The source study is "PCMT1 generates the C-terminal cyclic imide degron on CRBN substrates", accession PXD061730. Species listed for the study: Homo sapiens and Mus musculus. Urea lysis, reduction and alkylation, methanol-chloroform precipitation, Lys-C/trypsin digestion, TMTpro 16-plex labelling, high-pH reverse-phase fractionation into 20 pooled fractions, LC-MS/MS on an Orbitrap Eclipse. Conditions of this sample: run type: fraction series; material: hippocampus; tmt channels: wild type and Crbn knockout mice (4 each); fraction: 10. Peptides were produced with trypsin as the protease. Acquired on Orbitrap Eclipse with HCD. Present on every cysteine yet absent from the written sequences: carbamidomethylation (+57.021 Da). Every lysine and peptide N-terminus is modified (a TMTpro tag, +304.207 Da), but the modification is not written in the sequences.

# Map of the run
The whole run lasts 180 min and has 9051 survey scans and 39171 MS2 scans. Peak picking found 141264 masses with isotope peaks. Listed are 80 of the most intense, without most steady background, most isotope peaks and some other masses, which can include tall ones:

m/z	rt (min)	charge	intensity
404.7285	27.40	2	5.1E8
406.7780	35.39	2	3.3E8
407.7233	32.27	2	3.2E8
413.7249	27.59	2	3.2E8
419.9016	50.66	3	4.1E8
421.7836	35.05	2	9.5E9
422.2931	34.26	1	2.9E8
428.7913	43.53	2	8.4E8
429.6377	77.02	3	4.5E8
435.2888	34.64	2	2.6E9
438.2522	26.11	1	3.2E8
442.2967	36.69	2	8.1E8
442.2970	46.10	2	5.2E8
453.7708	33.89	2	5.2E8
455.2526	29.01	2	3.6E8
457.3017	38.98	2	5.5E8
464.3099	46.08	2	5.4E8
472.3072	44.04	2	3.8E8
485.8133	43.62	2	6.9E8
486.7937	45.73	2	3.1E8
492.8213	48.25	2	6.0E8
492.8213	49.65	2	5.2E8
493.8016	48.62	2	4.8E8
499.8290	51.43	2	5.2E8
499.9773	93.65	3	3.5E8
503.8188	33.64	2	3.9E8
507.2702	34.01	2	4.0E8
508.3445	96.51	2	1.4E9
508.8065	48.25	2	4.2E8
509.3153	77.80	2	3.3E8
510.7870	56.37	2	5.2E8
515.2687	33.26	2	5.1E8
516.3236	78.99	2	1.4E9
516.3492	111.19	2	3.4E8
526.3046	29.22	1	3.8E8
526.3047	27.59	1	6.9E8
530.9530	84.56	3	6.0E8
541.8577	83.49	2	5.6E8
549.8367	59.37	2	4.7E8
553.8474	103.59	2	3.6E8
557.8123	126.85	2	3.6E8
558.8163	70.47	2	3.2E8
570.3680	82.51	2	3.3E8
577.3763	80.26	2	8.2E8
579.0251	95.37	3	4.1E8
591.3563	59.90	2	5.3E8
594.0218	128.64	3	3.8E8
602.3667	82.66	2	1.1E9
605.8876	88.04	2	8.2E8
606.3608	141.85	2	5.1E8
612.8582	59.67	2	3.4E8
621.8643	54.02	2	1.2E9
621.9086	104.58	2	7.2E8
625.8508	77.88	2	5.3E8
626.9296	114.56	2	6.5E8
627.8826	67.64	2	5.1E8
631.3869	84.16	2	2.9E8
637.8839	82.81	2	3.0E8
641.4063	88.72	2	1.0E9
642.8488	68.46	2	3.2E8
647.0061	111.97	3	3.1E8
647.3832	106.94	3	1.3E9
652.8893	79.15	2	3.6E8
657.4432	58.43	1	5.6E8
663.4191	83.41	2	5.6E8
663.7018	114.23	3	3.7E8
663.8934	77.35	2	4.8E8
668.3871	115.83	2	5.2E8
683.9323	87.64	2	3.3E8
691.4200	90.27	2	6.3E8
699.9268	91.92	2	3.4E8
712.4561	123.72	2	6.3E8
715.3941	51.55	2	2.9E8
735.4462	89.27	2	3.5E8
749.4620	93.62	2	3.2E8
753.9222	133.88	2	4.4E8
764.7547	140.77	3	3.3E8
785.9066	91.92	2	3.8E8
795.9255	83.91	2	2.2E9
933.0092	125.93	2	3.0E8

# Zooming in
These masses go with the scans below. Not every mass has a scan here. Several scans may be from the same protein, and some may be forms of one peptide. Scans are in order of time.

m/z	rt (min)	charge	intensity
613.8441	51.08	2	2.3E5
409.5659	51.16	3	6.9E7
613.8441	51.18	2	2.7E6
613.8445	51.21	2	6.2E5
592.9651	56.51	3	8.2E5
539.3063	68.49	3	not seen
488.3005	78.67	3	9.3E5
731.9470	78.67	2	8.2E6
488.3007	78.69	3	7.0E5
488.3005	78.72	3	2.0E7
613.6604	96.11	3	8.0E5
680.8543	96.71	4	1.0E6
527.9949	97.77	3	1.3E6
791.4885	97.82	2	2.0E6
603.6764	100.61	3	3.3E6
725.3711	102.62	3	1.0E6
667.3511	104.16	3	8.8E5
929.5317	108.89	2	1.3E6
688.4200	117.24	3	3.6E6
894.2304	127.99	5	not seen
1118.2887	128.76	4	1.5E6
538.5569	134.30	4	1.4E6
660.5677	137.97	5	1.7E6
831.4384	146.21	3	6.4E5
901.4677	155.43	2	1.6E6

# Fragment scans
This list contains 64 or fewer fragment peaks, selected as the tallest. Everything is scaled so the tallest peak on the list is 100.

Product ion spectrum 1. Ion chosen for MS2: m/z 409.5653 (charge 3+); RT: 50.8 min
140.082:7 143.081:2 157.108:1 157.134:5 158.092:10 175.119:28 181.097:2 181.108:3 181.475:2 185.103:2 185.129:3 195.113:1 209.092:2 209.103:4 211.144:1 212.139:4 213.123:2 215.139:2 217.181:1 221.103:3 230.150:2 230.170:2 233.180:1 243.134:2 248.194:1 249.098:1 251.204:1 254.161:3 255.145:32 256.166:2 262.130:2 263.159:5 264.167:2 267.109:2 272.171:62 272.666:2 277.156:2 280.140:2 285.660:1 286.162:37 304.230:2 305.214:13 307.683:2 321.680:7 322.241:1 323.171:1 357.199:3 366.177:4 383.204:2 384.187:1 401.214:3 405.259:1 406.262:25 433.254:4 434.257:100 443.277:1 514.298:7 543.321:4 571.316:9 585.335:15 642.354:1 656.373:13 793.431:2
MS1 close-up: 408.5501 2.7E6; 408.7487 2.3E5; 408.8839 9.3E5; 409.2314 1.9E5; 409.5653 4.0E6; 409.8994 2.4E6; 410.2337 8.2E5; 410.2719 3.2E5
Annotated peaks: 143.081 -> internal-AA; 157.108 -> y1-H2O+; 157.134 -> internal-AL-CO; 158.092 -> y1-NH3+; 175.119 -> y1+; 181.108 -> internal-HA-CO; 185.129 -> internal-AL; 209.103 -> internal-HA; 215.139 -> internal-LE-CO; 243.134 -> internal-LE; 254.161 -> y2-H2O+; 255.145 -> y2-NH3+; 256.166 -> internal-AAL; 272.171 -> y2+; 277.156 -> b2-H2O++; 280.140 -> internal-HAA; 286.162 -> b2++; 305.214 -> tag ion; 321.680 -> b3++; 357.199 -> b4++; 383.204 -> y3-H2O+; 384.187 -> y3-NH3+; 401.214 -> y3+; 406.262 -> a1+; 434.257 -> b1+; 514.298 -> y4+; 543.321 -> a2+; 571.316 -> b2+; 585.335 -> y5+; 642.354 -> b3+; 656.373 -> y6+; 793.431 -> y7+
Putative peptide: EHAALEPR
Match probability: 0.99
Protein: Aconitate hydratase, mitochondrial (Aco2, Q99KI0)

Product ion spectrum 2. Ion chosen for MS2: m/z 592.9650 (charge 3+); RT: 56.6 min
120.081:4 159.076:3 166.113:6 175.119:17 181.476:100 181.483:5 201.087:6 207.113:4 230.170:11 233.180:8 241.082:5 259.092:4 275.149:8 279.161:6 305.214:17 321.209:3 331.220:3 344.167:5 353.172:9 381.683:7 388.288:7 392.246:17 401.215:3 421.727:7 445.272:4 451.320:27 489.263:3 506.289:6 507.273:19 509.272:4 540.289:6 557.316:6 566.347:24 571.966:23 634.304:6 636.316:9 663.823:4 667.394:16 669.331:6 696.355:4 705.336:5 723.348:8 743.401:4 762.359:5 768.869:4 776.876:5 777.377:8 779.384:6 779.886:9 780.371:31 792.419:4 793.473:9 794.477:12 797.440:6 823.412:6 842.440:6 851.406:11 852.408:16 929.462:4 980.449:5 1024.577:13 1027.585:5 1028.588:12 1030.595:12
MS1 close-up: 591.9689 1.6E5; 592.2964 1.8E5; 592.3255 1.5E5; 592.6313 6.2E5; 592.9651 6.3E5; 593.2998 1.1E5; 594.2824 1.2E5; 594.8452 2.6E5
Annotated peaks: 305.214 -> tag ion; 392.246 -> b1+; 451.320 -> y1+; 489.263 -> b2-H2O+; 507.273 -> b2+; 566.347 -> y2+; 636.316 -> b3+; 667.394 -> y3+; 705.336 -> b4-H2O+; 723.348 -> b4+; 762.359 -> b5-H2O+; 780.371 -> b5+; 823.412 -> a6+; 851.406 -> b6+; 852.408 -> b6+ isotope; 980.449 -> b7+
Putative peptide: SDESGAEETDK via the M+1 peak
Match probability: 0.99
Protein: THO complex subunit 2 (Thoc2, B1AZI6)

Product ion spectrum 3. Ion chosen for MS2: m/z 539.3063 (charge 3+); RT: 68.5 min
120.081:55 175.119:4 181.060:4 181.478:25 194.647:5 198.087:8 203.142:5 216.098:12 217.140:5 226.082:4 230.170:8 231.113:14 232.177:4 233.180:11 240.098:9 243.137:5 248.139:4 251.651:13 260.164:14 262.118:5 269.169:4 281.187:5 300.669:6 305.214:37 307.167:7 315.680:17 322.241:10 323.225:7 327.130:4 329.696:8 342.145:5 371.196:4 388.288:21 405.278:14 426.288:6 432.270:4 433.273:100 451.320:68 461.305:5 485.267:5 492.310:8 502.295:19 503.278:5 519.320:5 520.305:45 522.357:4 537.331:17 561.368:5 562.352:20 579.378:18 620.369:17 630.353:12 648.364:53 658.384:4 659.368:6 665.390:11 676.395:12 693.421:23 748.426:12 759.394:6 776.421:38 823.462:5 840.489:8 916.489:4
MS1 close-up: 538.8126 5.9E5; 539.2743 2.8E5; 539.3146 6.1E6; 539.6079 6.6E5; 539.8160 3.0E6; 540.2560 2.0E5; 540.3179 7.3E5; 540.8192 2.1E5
Annotated peaks: 120.081 -> immonium F; 198.087 -> internal-SQ-H2O; 216.098 -> internal-SQ; 262.118 -> internal-FN; 305.214 -> tag ion; 405.278 -> a1+; 433.273 -> b1+; 451.320 -> y1+; 492.310 -> a2+; 502.295 -> b2-H2O+; 503.278 -> b2-NH3+; 520.305 -> b2+; 561.368 -> y2-H2O+; 562.352 -> y2-NH3+; 579.378 -> y2+; 620.369 -> a3+; 630.353 -> b3-H2O+; 648.364 -> b3+; 676.395 -> y3-NH3+; 693.421 -> y3+; 748.426 -> a4+; 759.394 -> b4-NH3+; 776.421 -> b4+; 823.462 -> y4-NH3+; 840.489 -> y4+
Putative peptide: QSQQFNQK
Match probability: 0.99
Protein: THO complex subunit 2 (Thoc2, B1AZI6)

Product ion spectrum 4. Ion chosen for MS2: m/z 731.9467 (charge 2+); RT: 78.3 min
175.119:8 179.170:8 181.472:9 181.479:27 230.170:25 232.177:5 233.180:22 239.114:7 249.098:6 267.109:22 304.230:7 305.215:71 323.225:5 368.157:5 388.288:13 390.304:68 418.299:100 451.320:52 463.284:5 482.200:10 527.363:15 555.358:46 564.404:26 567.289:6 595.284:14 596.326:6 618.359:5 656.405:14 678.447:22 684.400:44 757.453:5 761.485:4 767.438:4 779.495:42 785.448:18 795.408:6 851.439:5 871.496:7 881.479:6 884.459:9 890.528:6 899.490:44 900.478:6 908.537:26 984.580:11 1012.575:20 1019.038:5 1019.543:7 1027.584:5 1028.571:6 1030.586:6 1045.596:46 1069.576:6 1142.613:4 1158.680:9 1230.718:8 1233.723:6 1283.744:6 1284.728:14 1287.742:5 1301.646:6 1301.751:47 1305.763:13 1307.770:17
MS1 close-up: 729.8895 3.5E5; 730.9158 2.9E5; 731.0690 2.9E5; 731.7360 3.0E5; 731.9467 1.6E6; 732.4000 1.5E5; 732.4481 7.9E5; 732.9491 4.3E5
Annotated peaks: 239.114 -> internal-HE-CO; 249.098 -> internal-HE-H2O; 267.109 -> internal-HE; 305.215 -> tag ion; 368.157 -> internal-HET; 390.304 -> a1+; 418.299 -> b1+; 451.320 -> y1+; 482.200 -> internal-HETN; 527.363 -> a2+; 555.358 -> b2+; 564.404 -> y2+; 656.405 -> a3+; 678.447 -> y3+; 684.400 -> b3+; 757.453 -> a4+; 761.485 -> y4-H2O+; 767.438 -> b4-H2O+; 779.495 -> y4+; 785.448 -> b4+; 871.496 -> a5+; 881.479 -> b5-H2O+; 890.528 -> y5-H2O+; 899.490 -> b5+; 908.537 -> y5+; 984.580 -> a6+; 1012.575 -> b6+; 1027.584 -> y6-H2O+; 1028.571 -> y6-NH3+; 1045.596 -> y6+
Putative peptide: IHETNLK
Match probability: 0.99
Protein: Aconitate hydratase, mitochondrial (Aco2, Q99KI0)

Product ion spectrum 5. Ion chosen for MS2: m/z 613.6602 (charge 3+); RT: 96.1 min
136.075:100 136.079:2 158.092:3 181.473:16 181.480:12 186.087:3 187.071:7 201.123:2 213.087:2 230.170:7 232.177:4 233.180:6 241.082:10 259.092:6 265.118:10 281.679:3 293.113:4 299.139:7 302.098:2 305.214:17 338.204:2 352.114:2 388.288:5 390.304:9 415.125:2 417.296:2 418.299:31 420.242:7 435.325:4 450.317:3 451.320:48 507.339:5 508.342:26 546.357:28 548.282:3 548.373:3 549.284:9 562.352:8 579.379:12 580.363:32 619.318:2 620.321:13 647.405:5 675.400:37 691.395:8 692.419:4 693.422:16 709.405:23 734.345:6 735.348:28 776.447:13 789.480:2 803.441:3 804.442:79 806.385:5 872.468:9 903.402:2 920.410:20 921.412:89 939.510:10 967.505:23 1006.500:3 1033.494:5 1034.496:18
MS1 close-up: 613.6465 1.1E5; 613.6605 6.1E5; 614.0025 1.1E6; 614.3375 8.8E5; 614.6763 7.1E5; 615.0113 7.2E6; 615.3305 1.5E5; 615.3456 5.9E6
Annotated peaks: 136.075 -> immonium Y; 241.082 -> internal-EE-H2O; 259.092 -> internal-EE; 265.118 -> internal-EY-CO; 281.679 -> y2-H2O++; 293.113 -> internal-EY; 305.214 -> tag ion; 390.304 -> a1+; 418.299 -> b1+; 451.320 -> y1+; 546.357 -> b2+; 562.352 -> y2-H2O+; 580.363 -> y2+; 647.405 -> a3+; 675.400 -> b3+; 691.395 -> y3-H2O+; 709.405 -> y3+; 776.447 -> a4+; 804.442 -> b4+; 872.468 -> y4+; 939.510 -> a5+; 967.505 -> b5+
Putative peptide: LQEEYYEEK
Match probability: 0.99
Protein: B-cell CLL/lymphoma 9-like protein (Bcl9l, Q67FY2)
Probable second peptide in the scan: DEADADLINAGK (3+), giving 508.342 -> y2+; 549.284 -> b2+; 579.379 -> y3+; 620.321 -> b3+; 693.422 -> y4+; 735.348 -> b4+; 806.385 -> b5+; 921.412 -> b6+; 1034.496 -> b7+

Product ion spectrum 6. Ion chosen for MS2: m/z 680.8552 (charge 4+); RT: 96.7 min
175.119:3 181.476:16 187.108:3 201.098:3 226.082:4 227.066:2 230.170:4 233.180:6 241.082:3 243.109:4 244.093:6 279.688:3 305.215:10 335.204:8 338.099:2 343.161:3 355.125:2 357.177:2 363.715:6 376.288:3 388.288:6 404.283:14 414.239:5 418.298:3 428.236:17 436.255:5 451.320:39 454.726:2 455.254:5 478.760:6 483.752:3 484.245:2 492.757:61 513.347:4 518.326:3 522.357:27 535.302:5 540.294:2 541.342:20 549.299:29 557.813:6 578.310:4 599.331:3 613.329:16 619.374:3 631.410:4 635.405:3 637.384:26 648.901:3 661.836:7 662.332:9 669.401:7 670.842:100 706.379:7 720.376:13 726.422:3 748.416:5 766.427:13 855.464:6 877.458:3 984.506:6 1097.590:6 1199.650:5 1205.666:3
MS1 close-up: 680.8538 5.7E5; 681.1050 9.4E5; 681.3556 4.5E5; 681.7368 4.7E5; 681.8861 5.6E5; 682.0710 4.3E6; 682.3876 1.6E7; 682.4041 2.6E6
Annotated peaks: 187.108 -> internal-VS; 243.109 -> internal-NQ; 244.093 -> internal-QD; 305.215 -> tag ion; 335.204 -> b3++; 343.161 -> internal-QDV; 357.177 -> internal-LQD; 363.715 -> b4++; 376.288 -> a1+; 404.283 -> b1+; 428.236 -> b5++; 451.320 -> y1+; 483.752 -> b6-H2O++; 484.245 -> b6-NH3++; 492.757 -> b6++; 513.347 -> a2+; 522.357 -> y2+; 540.294 -> b7-H2O++; 541.342 -> b2+; 549.299 -> b7++; 613.329 -> b8++; 619.374 -> y3-H2O+; 637.384 -> y3+; 661.836 -> b9-H2O++; 662.332 -> b9-NH3++; 669.401 -> b3+; 670.842 -> b9++; 720.376 -> b10++; 726.422 -> b4+; 748.416 -> y4-H2O+; 766.427 -> y4+; 855.464 -> b5+; 877.458 -> y5-NH3+; 984.506 -> b6+; 1097.590 -> b7+
Putative peptide: VHQGEELQDVVSSNQEDAK
Match probability: 0.99
Protein: Solute carrier family 26 member 6 (Slc26a6, Q8CIW6)

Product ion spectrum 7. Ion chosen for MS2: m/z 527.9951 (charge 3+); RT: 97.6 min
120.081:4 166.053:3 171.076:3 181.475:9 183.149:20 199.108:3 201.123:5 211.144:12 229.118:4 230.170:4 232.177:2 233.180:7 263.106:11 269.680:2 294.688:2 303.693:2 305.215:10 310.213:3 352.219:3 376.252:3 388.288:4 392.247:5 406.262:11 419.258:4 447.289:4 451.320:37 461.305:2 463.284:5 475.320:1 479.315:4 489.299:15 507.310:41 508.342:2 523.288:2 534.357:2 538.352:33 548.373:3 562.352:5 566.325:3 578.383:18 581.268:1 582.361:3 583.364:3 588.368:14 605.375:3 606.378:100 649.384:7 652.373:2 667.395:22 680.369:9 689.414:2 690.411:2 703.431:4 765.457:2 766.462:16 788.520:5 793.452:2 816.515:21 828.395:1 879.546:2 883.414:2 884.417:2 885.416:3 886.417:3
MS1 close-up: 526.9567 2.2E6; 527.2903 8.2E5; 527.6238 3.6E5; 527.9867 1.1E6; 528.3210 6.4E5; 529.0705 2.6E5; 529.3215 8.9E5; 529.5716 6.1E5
Annotated peaks: 183.149 -> internal-PI-CO; 201.123 -> internal-TV; 211.144 -> internal-PI; 229.118 -> internal-VE; 269.680 -> y2++; 305.215 -> tag ion; 310.213 -> internal-VPI; 406.262 -> b1+; 451.320 -> y1+; 479.315 -> a2+; 489.299 -> b2-H2O+; 507.310 -> b2+; 538.352 -> y2+; 578.383 -> a3+; 588.368 -> b3-H2O+; 606.378 -> b3+; 649.384 -> y3-H2O+; 667.395 -> y3+; 703.431 -> b4+; 766.462 -> y4+; 788.520 -> a5+; 816.515 -> b5+; 879.546 -> y5+
Putative peptide: TTVPIVESK
Match probability: 0.99
Protein: THO complex subunit 2 (Thoc2, B1AZI6)

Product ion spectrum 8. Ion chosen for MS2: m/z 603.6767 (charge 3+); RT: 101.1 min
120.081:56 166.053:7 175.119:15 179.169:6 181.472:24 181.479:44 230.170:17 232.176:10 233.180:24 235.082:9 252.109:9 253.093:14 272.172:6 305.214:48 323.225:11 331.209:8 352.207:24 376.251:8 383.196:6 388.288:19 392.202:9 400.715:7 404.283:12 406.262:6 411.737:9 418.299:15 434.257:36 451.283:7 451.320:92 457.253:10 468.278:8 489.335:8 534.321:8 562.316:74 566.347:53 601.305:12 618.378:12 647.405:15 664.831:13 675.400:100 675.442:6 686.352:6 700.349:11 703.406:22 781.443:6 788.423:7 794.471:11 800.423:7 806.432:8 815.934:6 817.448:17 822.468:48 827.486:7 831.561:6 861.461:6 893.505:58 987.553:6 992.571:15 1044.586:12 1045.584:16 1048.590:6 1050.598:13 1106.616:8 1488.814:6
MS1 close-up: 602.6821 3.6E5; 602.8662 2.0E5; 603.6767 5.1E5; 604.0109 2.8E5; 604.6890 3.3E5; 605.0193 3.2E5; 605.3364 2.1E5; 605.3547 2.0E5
Annotated peaks: 120.081 -> immonium F; 252.109 -> internal-NH; 253.093 -> internal-HD; 305.214 -> tag ion; 352.207 -> y3++; 400.715 -> y4-NH3++; 406.262 -> a1+; 434.257 -> b1+; 451.320 -> y1+; 534.321 -> a2+; 562.316 -> b2+; 566.347 -> y2+; 647.405 -> a3+; 675.400 -> b3+; 703.406 -> y3+; 794.471 -> a4+; 800.423 -> y4-NH3+; 817.448 -> y4+; 822.468 -> b4+; 893.505 -> b5+; 987.553 -> y6+; 992.571 -> b6+; 1106.616 -> b7+
Putative peptide: EQLFAVNHDK
Match probability: 0.99
Protein: Presequence protease, mitochondrial (Pitrm1, Q8K411)

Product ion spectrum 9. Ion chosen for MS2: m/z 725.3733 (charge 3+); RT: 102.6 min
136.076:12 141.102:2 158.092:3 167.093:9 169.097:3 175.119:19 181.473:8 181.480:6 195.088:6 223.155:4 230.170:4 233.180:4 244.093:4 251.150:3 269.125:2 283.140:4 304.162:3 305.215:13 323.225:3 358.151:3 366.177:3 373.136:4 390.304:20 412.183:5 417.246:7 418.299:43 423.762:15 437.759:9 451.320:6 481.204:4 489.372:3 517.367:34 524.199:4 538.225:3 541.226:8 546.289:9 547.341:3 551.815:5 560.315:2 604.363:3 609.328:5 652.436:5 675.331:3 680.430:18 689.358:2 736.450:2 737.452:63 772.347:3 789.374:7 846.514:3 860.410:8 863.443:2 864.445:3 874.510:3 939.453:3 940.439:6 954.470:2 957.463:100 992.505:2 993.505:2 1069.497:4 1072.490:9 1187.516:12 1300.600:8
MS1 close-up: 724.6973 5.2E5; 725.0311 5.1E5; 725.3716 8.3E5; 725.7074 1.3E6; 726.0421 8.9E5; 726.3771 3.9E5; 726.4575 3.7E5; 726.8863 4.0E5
Annotated peaks: 136.076 -> immonium Y; 141.102 -> internal-PA-CO; 158.092 -> y1-NH3+; 167.093 -> internal-GH-CO; 169.097 -> internal-PA; 175.119 -> y1+; 195.088 -> internal-GH; 223.155 -> internal-HL-CO; 244.093 -> internal-NQ(deam); 251.150 -> internal-HL; 283.140 -> internal-PAN; 304.162 -> y2+; 305.215 -> tag ion; 358.151 -> internal-YGH; 366.177 -> internal-HLD; 373.136 -> internal-NQ(deam)E; 390.304 -> a1+; 412.183 -> internal-PANQ(deam); 417.246 -> y3+; 418.299 -> b1+; 437.759 -> b5++; 481.204 -> internal-HLDD; 489.372 -> a2+; 517.367 -> b2+; 541.226 -> internal-PANQ(deam)E; 546.289 -> y4+; 551.815 -> b7++; 609.328 -> b8++; 652.436 -> a3+; 675.331 -> y5+; 680.430 -> b3+; 737.452 -> b4+; 772.347 -> y6-NH3+; 789.374 -> y6+; 846.514 -> a5+; 860.410 -> y7+; 874.510 -> b5+; 939.453 -> y8-H2O+; 940.439 -> y8-NH3+; 957.463 -> y8+; 1072.490 -> y9+; 1187.516 -> y10+; 1300.600 -> y11+
Putative peptide: IVYGHLDDPANQ(deam)EIER
Match probability: 0.98
Protein: Aconitate hydratase, mitochondrial (Aco2, Q99KI0)

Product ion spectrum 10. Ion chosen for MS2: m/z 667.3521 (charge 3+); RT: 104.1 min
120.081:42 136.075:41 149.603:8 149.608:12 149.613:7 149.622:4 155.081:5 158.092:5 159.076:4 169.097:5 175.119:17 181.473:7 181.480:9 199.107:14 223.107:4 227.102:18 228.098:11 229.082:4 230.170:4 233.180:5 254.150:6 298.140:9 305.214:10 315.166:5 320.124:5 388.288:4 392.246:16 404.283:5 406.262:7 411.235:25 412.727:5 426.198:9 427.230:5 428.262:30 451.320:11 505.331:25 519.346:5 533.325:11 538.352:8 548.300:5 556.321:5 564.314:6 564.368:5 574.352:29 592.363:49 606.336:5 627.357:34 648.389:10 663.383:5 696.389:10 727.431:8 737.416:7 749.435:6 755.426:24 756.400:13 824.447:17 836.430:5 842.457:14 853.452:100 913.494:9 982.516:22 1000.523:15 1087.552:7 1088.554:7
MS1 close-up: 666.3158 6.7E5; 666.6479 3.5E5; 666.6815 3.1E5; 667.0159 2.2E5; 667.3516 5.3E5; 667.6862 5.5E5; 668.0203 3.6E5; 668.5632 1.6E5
Annotated peaks: 120.081 -> immonium F; 136.075 -> immonium Y; 155.081 -> internal-PG; 158.092 -> y1-NH3+; 159.076 -> internal-SA; 175.119 -> y1+; 199.107 -> internal-PE-CO; 227.102 -> internal-PE; 254.150 -> internal-PGV; 298.140 -> internal-PEA; 305.214 -> tag ion; 392.246 -> b1+; 411.235 -> y4-NH3+; 426.198 -> internal-PEAQ; 427.230 -> y8++; 428.262 -> y4+; 505.331 -> b2+; 556.321 -> y5+; 564.368 -> a3+; 574.352 -> b3-H2O+; 592.363 -> b3+; 627.357 -> y6+; 727.431 -> a4+; 737.416 -> b4-H2O+; 755.426 -> b4+; 756.400 -> y7+; 824.447 -> b5-H2O+; 836.430 -> y8-NH3+; 842.457 -> b5+; 853.452 -> y8+; 913.494 -> b6+; 982.516 -> b7-H2O+; 1000.523 -> b7+; 1087.552 -> y10+; 1088.554 -> y10+ isotope
Putative peptide: SLSYSASFPEAQPGVR
Match probability: 0.99
Protein: Microtubule-associated serine/threonine-protein kinase 4 (Mast4, Q811L6)

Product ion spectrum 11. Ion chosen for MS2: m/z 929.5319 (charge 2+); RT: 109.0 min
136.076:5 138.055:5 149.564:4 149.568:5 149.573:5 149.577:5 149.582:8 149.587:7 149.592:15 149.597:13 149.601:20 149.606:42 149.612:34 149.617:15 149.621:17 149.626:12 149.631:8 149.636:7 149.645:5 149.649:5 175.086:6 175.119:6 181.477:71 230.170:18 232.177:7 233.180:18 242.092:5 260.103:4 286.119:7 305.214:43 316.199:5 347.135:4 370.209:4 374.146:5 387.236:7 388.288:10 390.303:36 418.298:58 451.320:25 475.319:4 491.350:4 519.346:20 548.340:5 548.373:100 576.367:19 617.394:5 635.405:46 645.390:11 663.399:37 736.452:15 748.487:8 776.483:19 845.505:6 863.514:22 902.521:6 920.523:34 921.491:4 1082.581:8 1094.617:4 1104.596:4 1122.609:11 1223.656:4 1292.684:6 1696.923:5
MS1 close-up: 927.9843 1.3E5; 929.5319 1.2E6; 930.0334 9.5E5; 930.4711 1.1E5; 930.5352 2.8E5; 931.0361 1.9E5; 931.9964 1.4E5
Annotated peaks: 260.103 -> internal-GW(ox); 305.214 -> tag ion; 347.135 -> internal-SGW(ox); 390.303 -> a1+; 418.298 -> b1+; 451.320 -> y1+; 491.350 -> a2+; 519.346 -> b2+; 548.373 -> y2+; 576.367 -> b3+; 617.394 -> y3-H2O+; 635.405 -> y3+; 645.390 -> b4-H2O+; 663.399 -> b4+; 736.452 -> y4+; 748.487 -> a5+; 776.483 -> b5+; 845.505 -> b6-H2O+; 863.514 -> b6+; 902.521 -> b7-H2O+; 921.491 -> y5-NH3+; 1082.581 -> y7+; 1094.617 -> a8+; 1104.596 -> b8-H2O+; 1122.609 -> b8+; 1223.656 -> b9+; 1292.684 -> b10-H2O+
Putative peptide: LTGSLSGW(ox)TSPK
Match probability: 0.75
Protein: Aconitate hydratase, mitochondrial (Aco2, Q99KI0), if the peptide is right

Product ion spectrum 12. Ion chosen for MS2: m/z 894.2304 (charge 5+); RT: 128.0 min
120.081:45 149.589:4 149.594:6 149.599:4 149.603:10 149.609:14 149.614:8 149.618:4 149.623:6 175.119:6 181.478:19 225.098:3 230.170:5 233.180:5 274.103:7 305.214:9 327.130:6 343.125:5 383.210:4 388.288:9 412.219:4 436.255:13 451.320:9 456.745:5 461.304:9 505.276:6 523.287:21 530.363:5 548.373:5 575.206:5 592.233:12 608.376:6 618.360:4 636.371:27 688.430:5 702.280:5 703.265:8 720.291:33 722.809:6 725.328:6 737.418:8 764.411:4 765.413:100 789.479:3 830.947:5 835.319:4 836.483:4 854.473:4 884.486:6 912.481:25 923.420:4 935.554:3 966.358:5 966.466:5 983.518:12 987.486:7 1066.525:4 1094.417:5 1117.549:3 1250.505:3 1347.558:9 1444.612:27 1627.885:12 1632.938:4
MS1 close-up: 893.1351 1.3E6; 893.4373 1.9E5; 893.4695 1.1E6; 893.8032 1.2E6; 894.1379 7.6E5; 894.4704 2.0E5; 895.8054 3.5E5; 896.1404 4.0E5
Annotated peaks: 120.081 -> immonium F; 175.119 -> y1+; 225.098 -> internal-SH; 274.103 -> internal-TGD; 305.214 -> tag ion; 436.255 -> b1+; 505.276 -> b2-H2O+; 523.287 -> b2+; 530.363 -> internal-PK; 575.206 -> y4-NH3+; 592.233 -> y4+; 608.376 -> a3+; 618.360 -> b3-H2O+; 636.371 -> b3+; 688.430 -> internal-GTPK; 703.265 -> y5-NH3+; 720.291 -> y5+; 722.809 -> y12++; 737.418 -> a4+; 765.413 -> b4+; 835.319 -> y6+; 884.486 -> a5+; 912.481 -> b5+; 966.358 -> y7+; 983.518 -> b6+; 987.486 -> y14++; 1066.525 -> y16++; 1094.417 -> y8+; 1250.505 -> y10+; 1347.558 -> y11+; 1444.612 -> y12+
Putative peptide: MSLEFATGDSTQPNGGLSHTGTPKPPGVQMDQPCCR
Match probability: 0.90
Protein: Endophilin-A1 (Sh3gl2, Q62420)

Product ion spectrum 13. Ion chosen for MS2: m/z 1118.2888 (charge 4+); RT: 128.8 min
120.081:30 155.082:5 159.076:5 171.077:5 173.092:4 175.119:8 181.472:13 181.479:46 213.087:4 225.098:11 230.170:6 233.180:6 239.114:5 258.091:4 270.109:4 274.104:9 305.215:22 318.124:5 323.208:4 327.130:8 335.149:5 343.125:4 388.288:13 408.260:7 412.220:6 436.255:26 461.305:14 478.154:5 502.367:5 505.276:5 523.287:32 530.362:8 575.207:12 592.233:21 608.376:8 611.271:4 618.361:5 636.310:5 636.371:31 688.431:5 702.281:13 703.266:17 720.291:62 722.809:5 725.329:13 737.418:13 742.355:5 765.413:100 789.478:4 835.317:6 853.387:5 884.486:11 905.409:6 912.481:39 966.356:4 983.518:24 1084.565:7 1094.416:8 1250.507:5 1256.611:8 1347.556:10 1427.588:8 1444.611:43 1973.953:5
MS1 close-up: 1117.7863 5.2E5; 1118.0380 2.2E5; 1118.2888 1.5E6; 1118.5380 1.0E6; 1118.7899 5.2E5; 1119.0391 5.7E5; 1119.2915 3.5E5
Annotated peaks: 120.081 -> immonium F; 155.082 -> internal-PG; 159.076 -> internal-TG; 173.092 -> internal-AT; 175.119 -> y1+; 213.087 -> internal-PN(deam); 225.098 -> internal-SH; 239.114 -> internal-HT; 258.091 -> internal-PC; 270.109 -> internal-PN(deam)G; 274.104 -> internal-TGD; 305.215 -> tag ion; 318.124 -> y2-NH3+; 327.130 -> internal-PN(deam)GG; 335.149 -> y2+; 408.260 -> a1+; 436.255 -> b1+; 478.154 -> y3-NH3+; 502.367 -> internal-PK-CO; 505.276 -> b2-H2O+; 523.287 -> b2+; 530.362 -> internal-PK; 575.207 -> y4-NH3+; 592.233 -> y4+; 608.376 -> a3+; 618.361 -> b3-H2O+; 636.371 -> b3+; 688.431 -> internal-GTPK; 703.266 -> y5-NH3+; 720.291 -> y5+; 722.809 -> y12++; 737.418 -> a4+; 765.413 -> b4+; 835.317 -> y6+; 884.486 -> a5+; 912.481 -> b5+; 966.356 -> y7+; 983.518 -> b6+; 1084.565 -> b7+; 1094.416 -> y8+; 1250.507 -> y10+; 1256.611 -> b9+; 1347.556 -> y11+; 1427.588 -> y12-NH3+; 1444.611 -> y12+; 1973.953 -> y14+
Putative peptide: MSLEFATGDSTQPN(deam)GGLSHTGTPKPPGVQMDQPCCR via the M+2 peak
Match probability: 0.85
Protein: Endophilin-A1 (Sh3gl2, Q62420)

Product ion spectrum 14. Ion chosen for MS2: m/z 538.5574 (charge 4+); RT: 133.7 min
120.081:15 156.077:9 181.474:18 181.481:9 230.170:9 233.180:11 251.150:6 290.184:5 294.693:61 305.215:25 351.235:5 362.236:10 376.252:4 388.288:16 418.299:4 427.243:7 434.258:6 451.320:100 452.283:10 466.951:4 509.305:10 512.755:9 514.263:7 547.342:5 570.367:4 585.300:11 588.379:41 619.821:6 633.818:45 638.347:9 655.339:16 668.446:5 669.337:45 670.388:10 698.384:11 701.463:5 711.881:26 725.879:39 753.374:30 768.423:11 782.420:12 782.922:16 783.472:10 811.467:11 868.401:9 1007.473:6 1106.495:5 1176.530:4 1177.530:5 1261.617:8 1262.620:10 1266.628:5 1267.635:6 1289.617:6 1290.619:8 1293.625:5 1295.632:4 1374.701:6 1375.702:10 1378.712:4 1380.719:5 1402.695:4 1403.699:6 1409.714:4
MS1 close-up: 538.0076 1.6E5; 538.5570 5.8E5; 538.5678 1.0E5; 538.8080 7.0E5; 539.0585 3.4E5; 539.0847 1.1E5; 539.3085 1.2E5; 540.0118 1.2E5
Annotated peaks: 120.081 -> immonium F; 251.150 -> internal-LH; 294.693 -> y2++; 305.215 -> tag ion; 351.235 -> y3++; 362.236 -> b1+; 451.320 -> y1+; 466.951 -> y9+++; 509.305 -> b2+; 512.755 -> b6++; 514.263 -> internal-DRIE; 570.367 -> y2-H2O+; 588.379 -> y2+; 633.818 -> b8++; 638.347 -> b3+; 669.337 -> b9++; 701.463 -> y3+; 725.879 -> b10++; 753.374 -> b4+; 782.420 -> b11++; 782.922 -> b11++ isotope; 868.401 -> b5+; 1007.473 -> b6-NH3+; 1266.628 -> b8+; 1267.635 -> b8+ isotope
Putative peptide: GFEDDRIEALLHK
Match probability: 0.99
Protein: Presequence protease, mitochondrial (Pitrm1, Q8K411)

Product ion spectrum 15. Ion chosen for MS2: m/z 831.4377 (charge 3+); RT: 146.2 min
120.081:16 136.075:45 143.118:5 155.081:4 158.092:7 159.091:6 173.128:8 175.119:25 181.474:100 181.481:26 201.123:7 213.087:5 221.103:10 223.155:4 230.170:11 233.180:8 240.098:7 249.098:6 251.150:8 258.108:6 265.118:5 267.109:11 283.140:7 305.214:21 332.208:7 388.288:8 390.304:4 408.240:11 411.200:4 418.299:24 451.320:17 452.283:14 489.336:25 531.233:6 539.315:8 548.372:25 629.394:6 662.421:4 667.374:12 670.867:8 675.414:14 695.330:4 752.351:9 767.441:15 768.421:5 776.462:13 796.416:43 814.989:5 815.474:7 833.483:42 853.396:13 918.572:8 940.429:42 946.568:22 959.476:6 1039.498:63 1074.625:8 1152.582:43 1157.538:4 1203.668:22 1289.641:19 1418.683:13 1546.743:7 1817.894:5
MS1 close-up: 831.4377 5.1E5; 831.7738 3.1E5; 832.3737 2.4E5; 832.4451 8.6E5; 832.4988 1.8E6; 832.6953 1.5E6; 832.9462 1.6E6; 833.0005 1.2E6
Annotated peaks: 120.081 -> immonium F; 158.092 -> y1-NH3+; 159.091 -> immonium W; 175.119 -> y1+; 223.155 -> internal-HL-CO; 240.098 -> internal-QE-H2O; 249.098 -> internal-EH-H2O; 251.150 -> internal-HL; 258.108 -> internal-QE; 267.109 -> internal-EH; 305.214 -> tag ion; 390.304 -> a1+; 418.299 -> b1+; 489.336 -> b2+; 531.233 -> y4-NH3+; 670.867 -> b9++; 675.414 -> b3+; 695.330 -> y5+; 752.351 -> y6+; 776.462 -> b4+; 815.474 -> b5-H2O+; 833.483 -> b5+; 853.396 -> y7+; 918.572 -> a6+; 940.429 -> y8+; 946.568 -> b6+; 1039.498 -> y9+; 1074.625 -> b7+; 1152.582 -> y10+; 1203.668 -> b8+; 1289.641 -> y11+; 1418.683 -> y12+; 1546.743 -> y13+; 1817.894 -> y16+
Putative peptide: LAWTGIQEHLVSTGFNQMR
Match probability: 0.99
Protein: Coronin-7 (Coro7, Q9D2V7)

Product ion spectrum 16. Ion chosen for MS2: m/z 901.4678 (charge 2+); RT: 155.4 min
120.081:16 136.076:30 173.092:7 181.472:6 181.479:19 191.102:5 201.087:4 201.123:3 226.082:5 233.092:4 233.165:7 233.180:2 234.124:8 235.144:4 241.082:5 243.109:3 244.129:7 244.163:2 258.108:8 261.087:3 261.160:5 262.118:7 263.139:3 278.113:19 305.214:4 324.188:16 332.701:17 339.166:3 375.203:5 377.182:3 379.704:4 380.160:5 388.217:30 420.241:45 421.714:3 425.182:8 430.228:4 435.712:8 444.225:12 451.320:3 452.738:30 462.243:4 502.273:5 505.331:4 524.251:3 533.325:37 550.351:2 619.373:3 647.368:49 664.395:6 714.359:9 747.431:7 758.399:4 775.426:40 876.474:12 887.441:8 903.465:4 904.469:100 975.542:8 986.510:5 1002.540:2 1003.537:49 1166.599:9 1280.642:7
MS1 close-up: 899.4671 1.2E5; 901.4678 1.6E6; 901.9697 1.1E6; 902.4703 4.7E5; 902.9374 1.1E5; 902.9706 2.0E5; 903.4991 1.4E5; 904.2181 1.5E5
Annotated peaks: 120.081 -> immonium F; 136.076 -> immonium Y; 173.092 -> y2-H2O+; 191.102 -> y2+; 233.165 -> internal-FL-CO; 234.124 -> internal-NF-CO; 235.144 -> internal-VY-CO; 243.109 -> internal-NQ; 244.129 -> y3-H2O+; 258.108 -> internal-QE; 261.160 -> internal-FL; 262.118 -> internal-NF; 263.139 -> internal-VY; 278.113 -> internal-YN; 305.214 -> tag ion; 375.203 -> internal-NFL; 377.182 -> internal-VYN; 420.241 -> b1+; 425.182 -> internal-YNF; 505.331 -> a2+; 524.251 -> internal-VYNF; 533.325 -> b2+; 619.373 -> a3+; 647.368 -> b3+; 747.431 -> a4+; 758.399 -> b4-NH3+; 775.426 -> b4+; 876.474 -> a5+; 887.441 -> b5-NH3+; 904.469 -> b5+; 975.542 -> a6+; 986.510 -> b6-NH3+; 1003.537 -> b6+; 1166.599 -> b7+; 1280.642 -> b8+
Putative peptide: DINQEVYNFLATA
Match probability: 0.99
Protein: Aconitate hydratase, mitochondrial (Aco2, Q99KI0)

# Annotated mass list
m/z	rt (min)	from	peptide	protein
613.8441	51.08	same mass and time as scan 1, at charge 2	EHAALEPR	Aco2
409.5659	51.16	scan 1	EHAALEPR	Aco2
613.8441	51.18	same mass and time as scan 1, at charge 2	EHAALEPR	Aco2
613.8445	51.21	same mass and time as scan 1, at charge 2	EHAALEPR	Aco2
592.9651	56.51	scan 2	SDESGAEETDK via the M+1 peak	Thoc2
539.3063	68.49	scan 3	QSQQFNQK	Thoc2
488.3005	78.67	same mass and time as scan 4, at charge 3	IHETNLK	Aco2
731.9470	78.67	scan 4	IHETNLK	Aco2
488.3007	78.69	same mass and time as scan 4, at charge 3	IHETNLK	Aco2
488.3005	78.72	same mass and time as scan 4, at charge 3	IHETNLK	Aco2
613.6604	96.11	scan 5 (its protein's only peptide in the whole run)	LQEEYYEEK	Bcl9l (rests on one peptide)
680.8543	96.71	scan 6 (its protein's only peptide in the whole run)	VHQGEELQDVVSSNQEDAK	Slc26a6 (rests on one peptide)
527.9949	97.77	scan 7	TTVPIVESK	Thoc2
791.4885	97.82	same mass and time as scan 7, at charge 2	TTVPIVESK	Thoc2
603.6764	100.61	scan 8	EQLFAVNHDK	Pitrm1
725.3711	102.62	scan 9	IVYGHLDDPANQ(deam)EIER	Aco2
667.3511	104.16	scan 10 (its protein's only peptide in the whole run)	SLSYSASFPEAQPGVR	Mast4 (rests on one peptide)
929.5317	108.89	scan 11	LTGSLSGW(ox)TSPK (uncertain)	Aco2, if the peptide is right
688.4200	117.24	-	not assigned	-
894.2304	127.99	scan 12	MSLEFATGDSTQPNGGLSHTGTPKPPGVQMDQPCCR	Sh3gl2
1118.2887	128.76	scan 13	MSLEFATGDSTQPN(deam)GGLSHTGTPKPPGVQMDQPCCR via the M+2 peak	Sh3gl2
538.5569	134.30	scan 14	GFEDDRIEALLHK	Pitrm1
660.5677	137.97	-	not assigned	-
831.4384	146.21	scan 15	LAWTGIQEHLVSTGFNQMR	Coro7
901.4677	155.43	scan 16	DINQEVYNFLATA	Aco2

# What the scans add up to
- Scans 1, 4, 9 and 16: 4 peptides of Aconitate hydratase, mitochondrial (Aco2, Q99KI0). These scans cover residues 69-84, 145-157, 672-679 and 694-700 of its 780 residues. Scan 11 may belong here too.
- Scans 2, 3 and 7: 3 peptides of THO complex subunit 2 (Thoc2, B1AZI6). These scans cover residues 140-147, 1219-1229 and 1344-1352 of its 1594 residues.
- Scans 8 and 14: 2 peptides of Presequence protease, mitochondrial (Pitrm1, Q8K411). These scans cover residues 419-431 and 990-999 of its 1036 residues.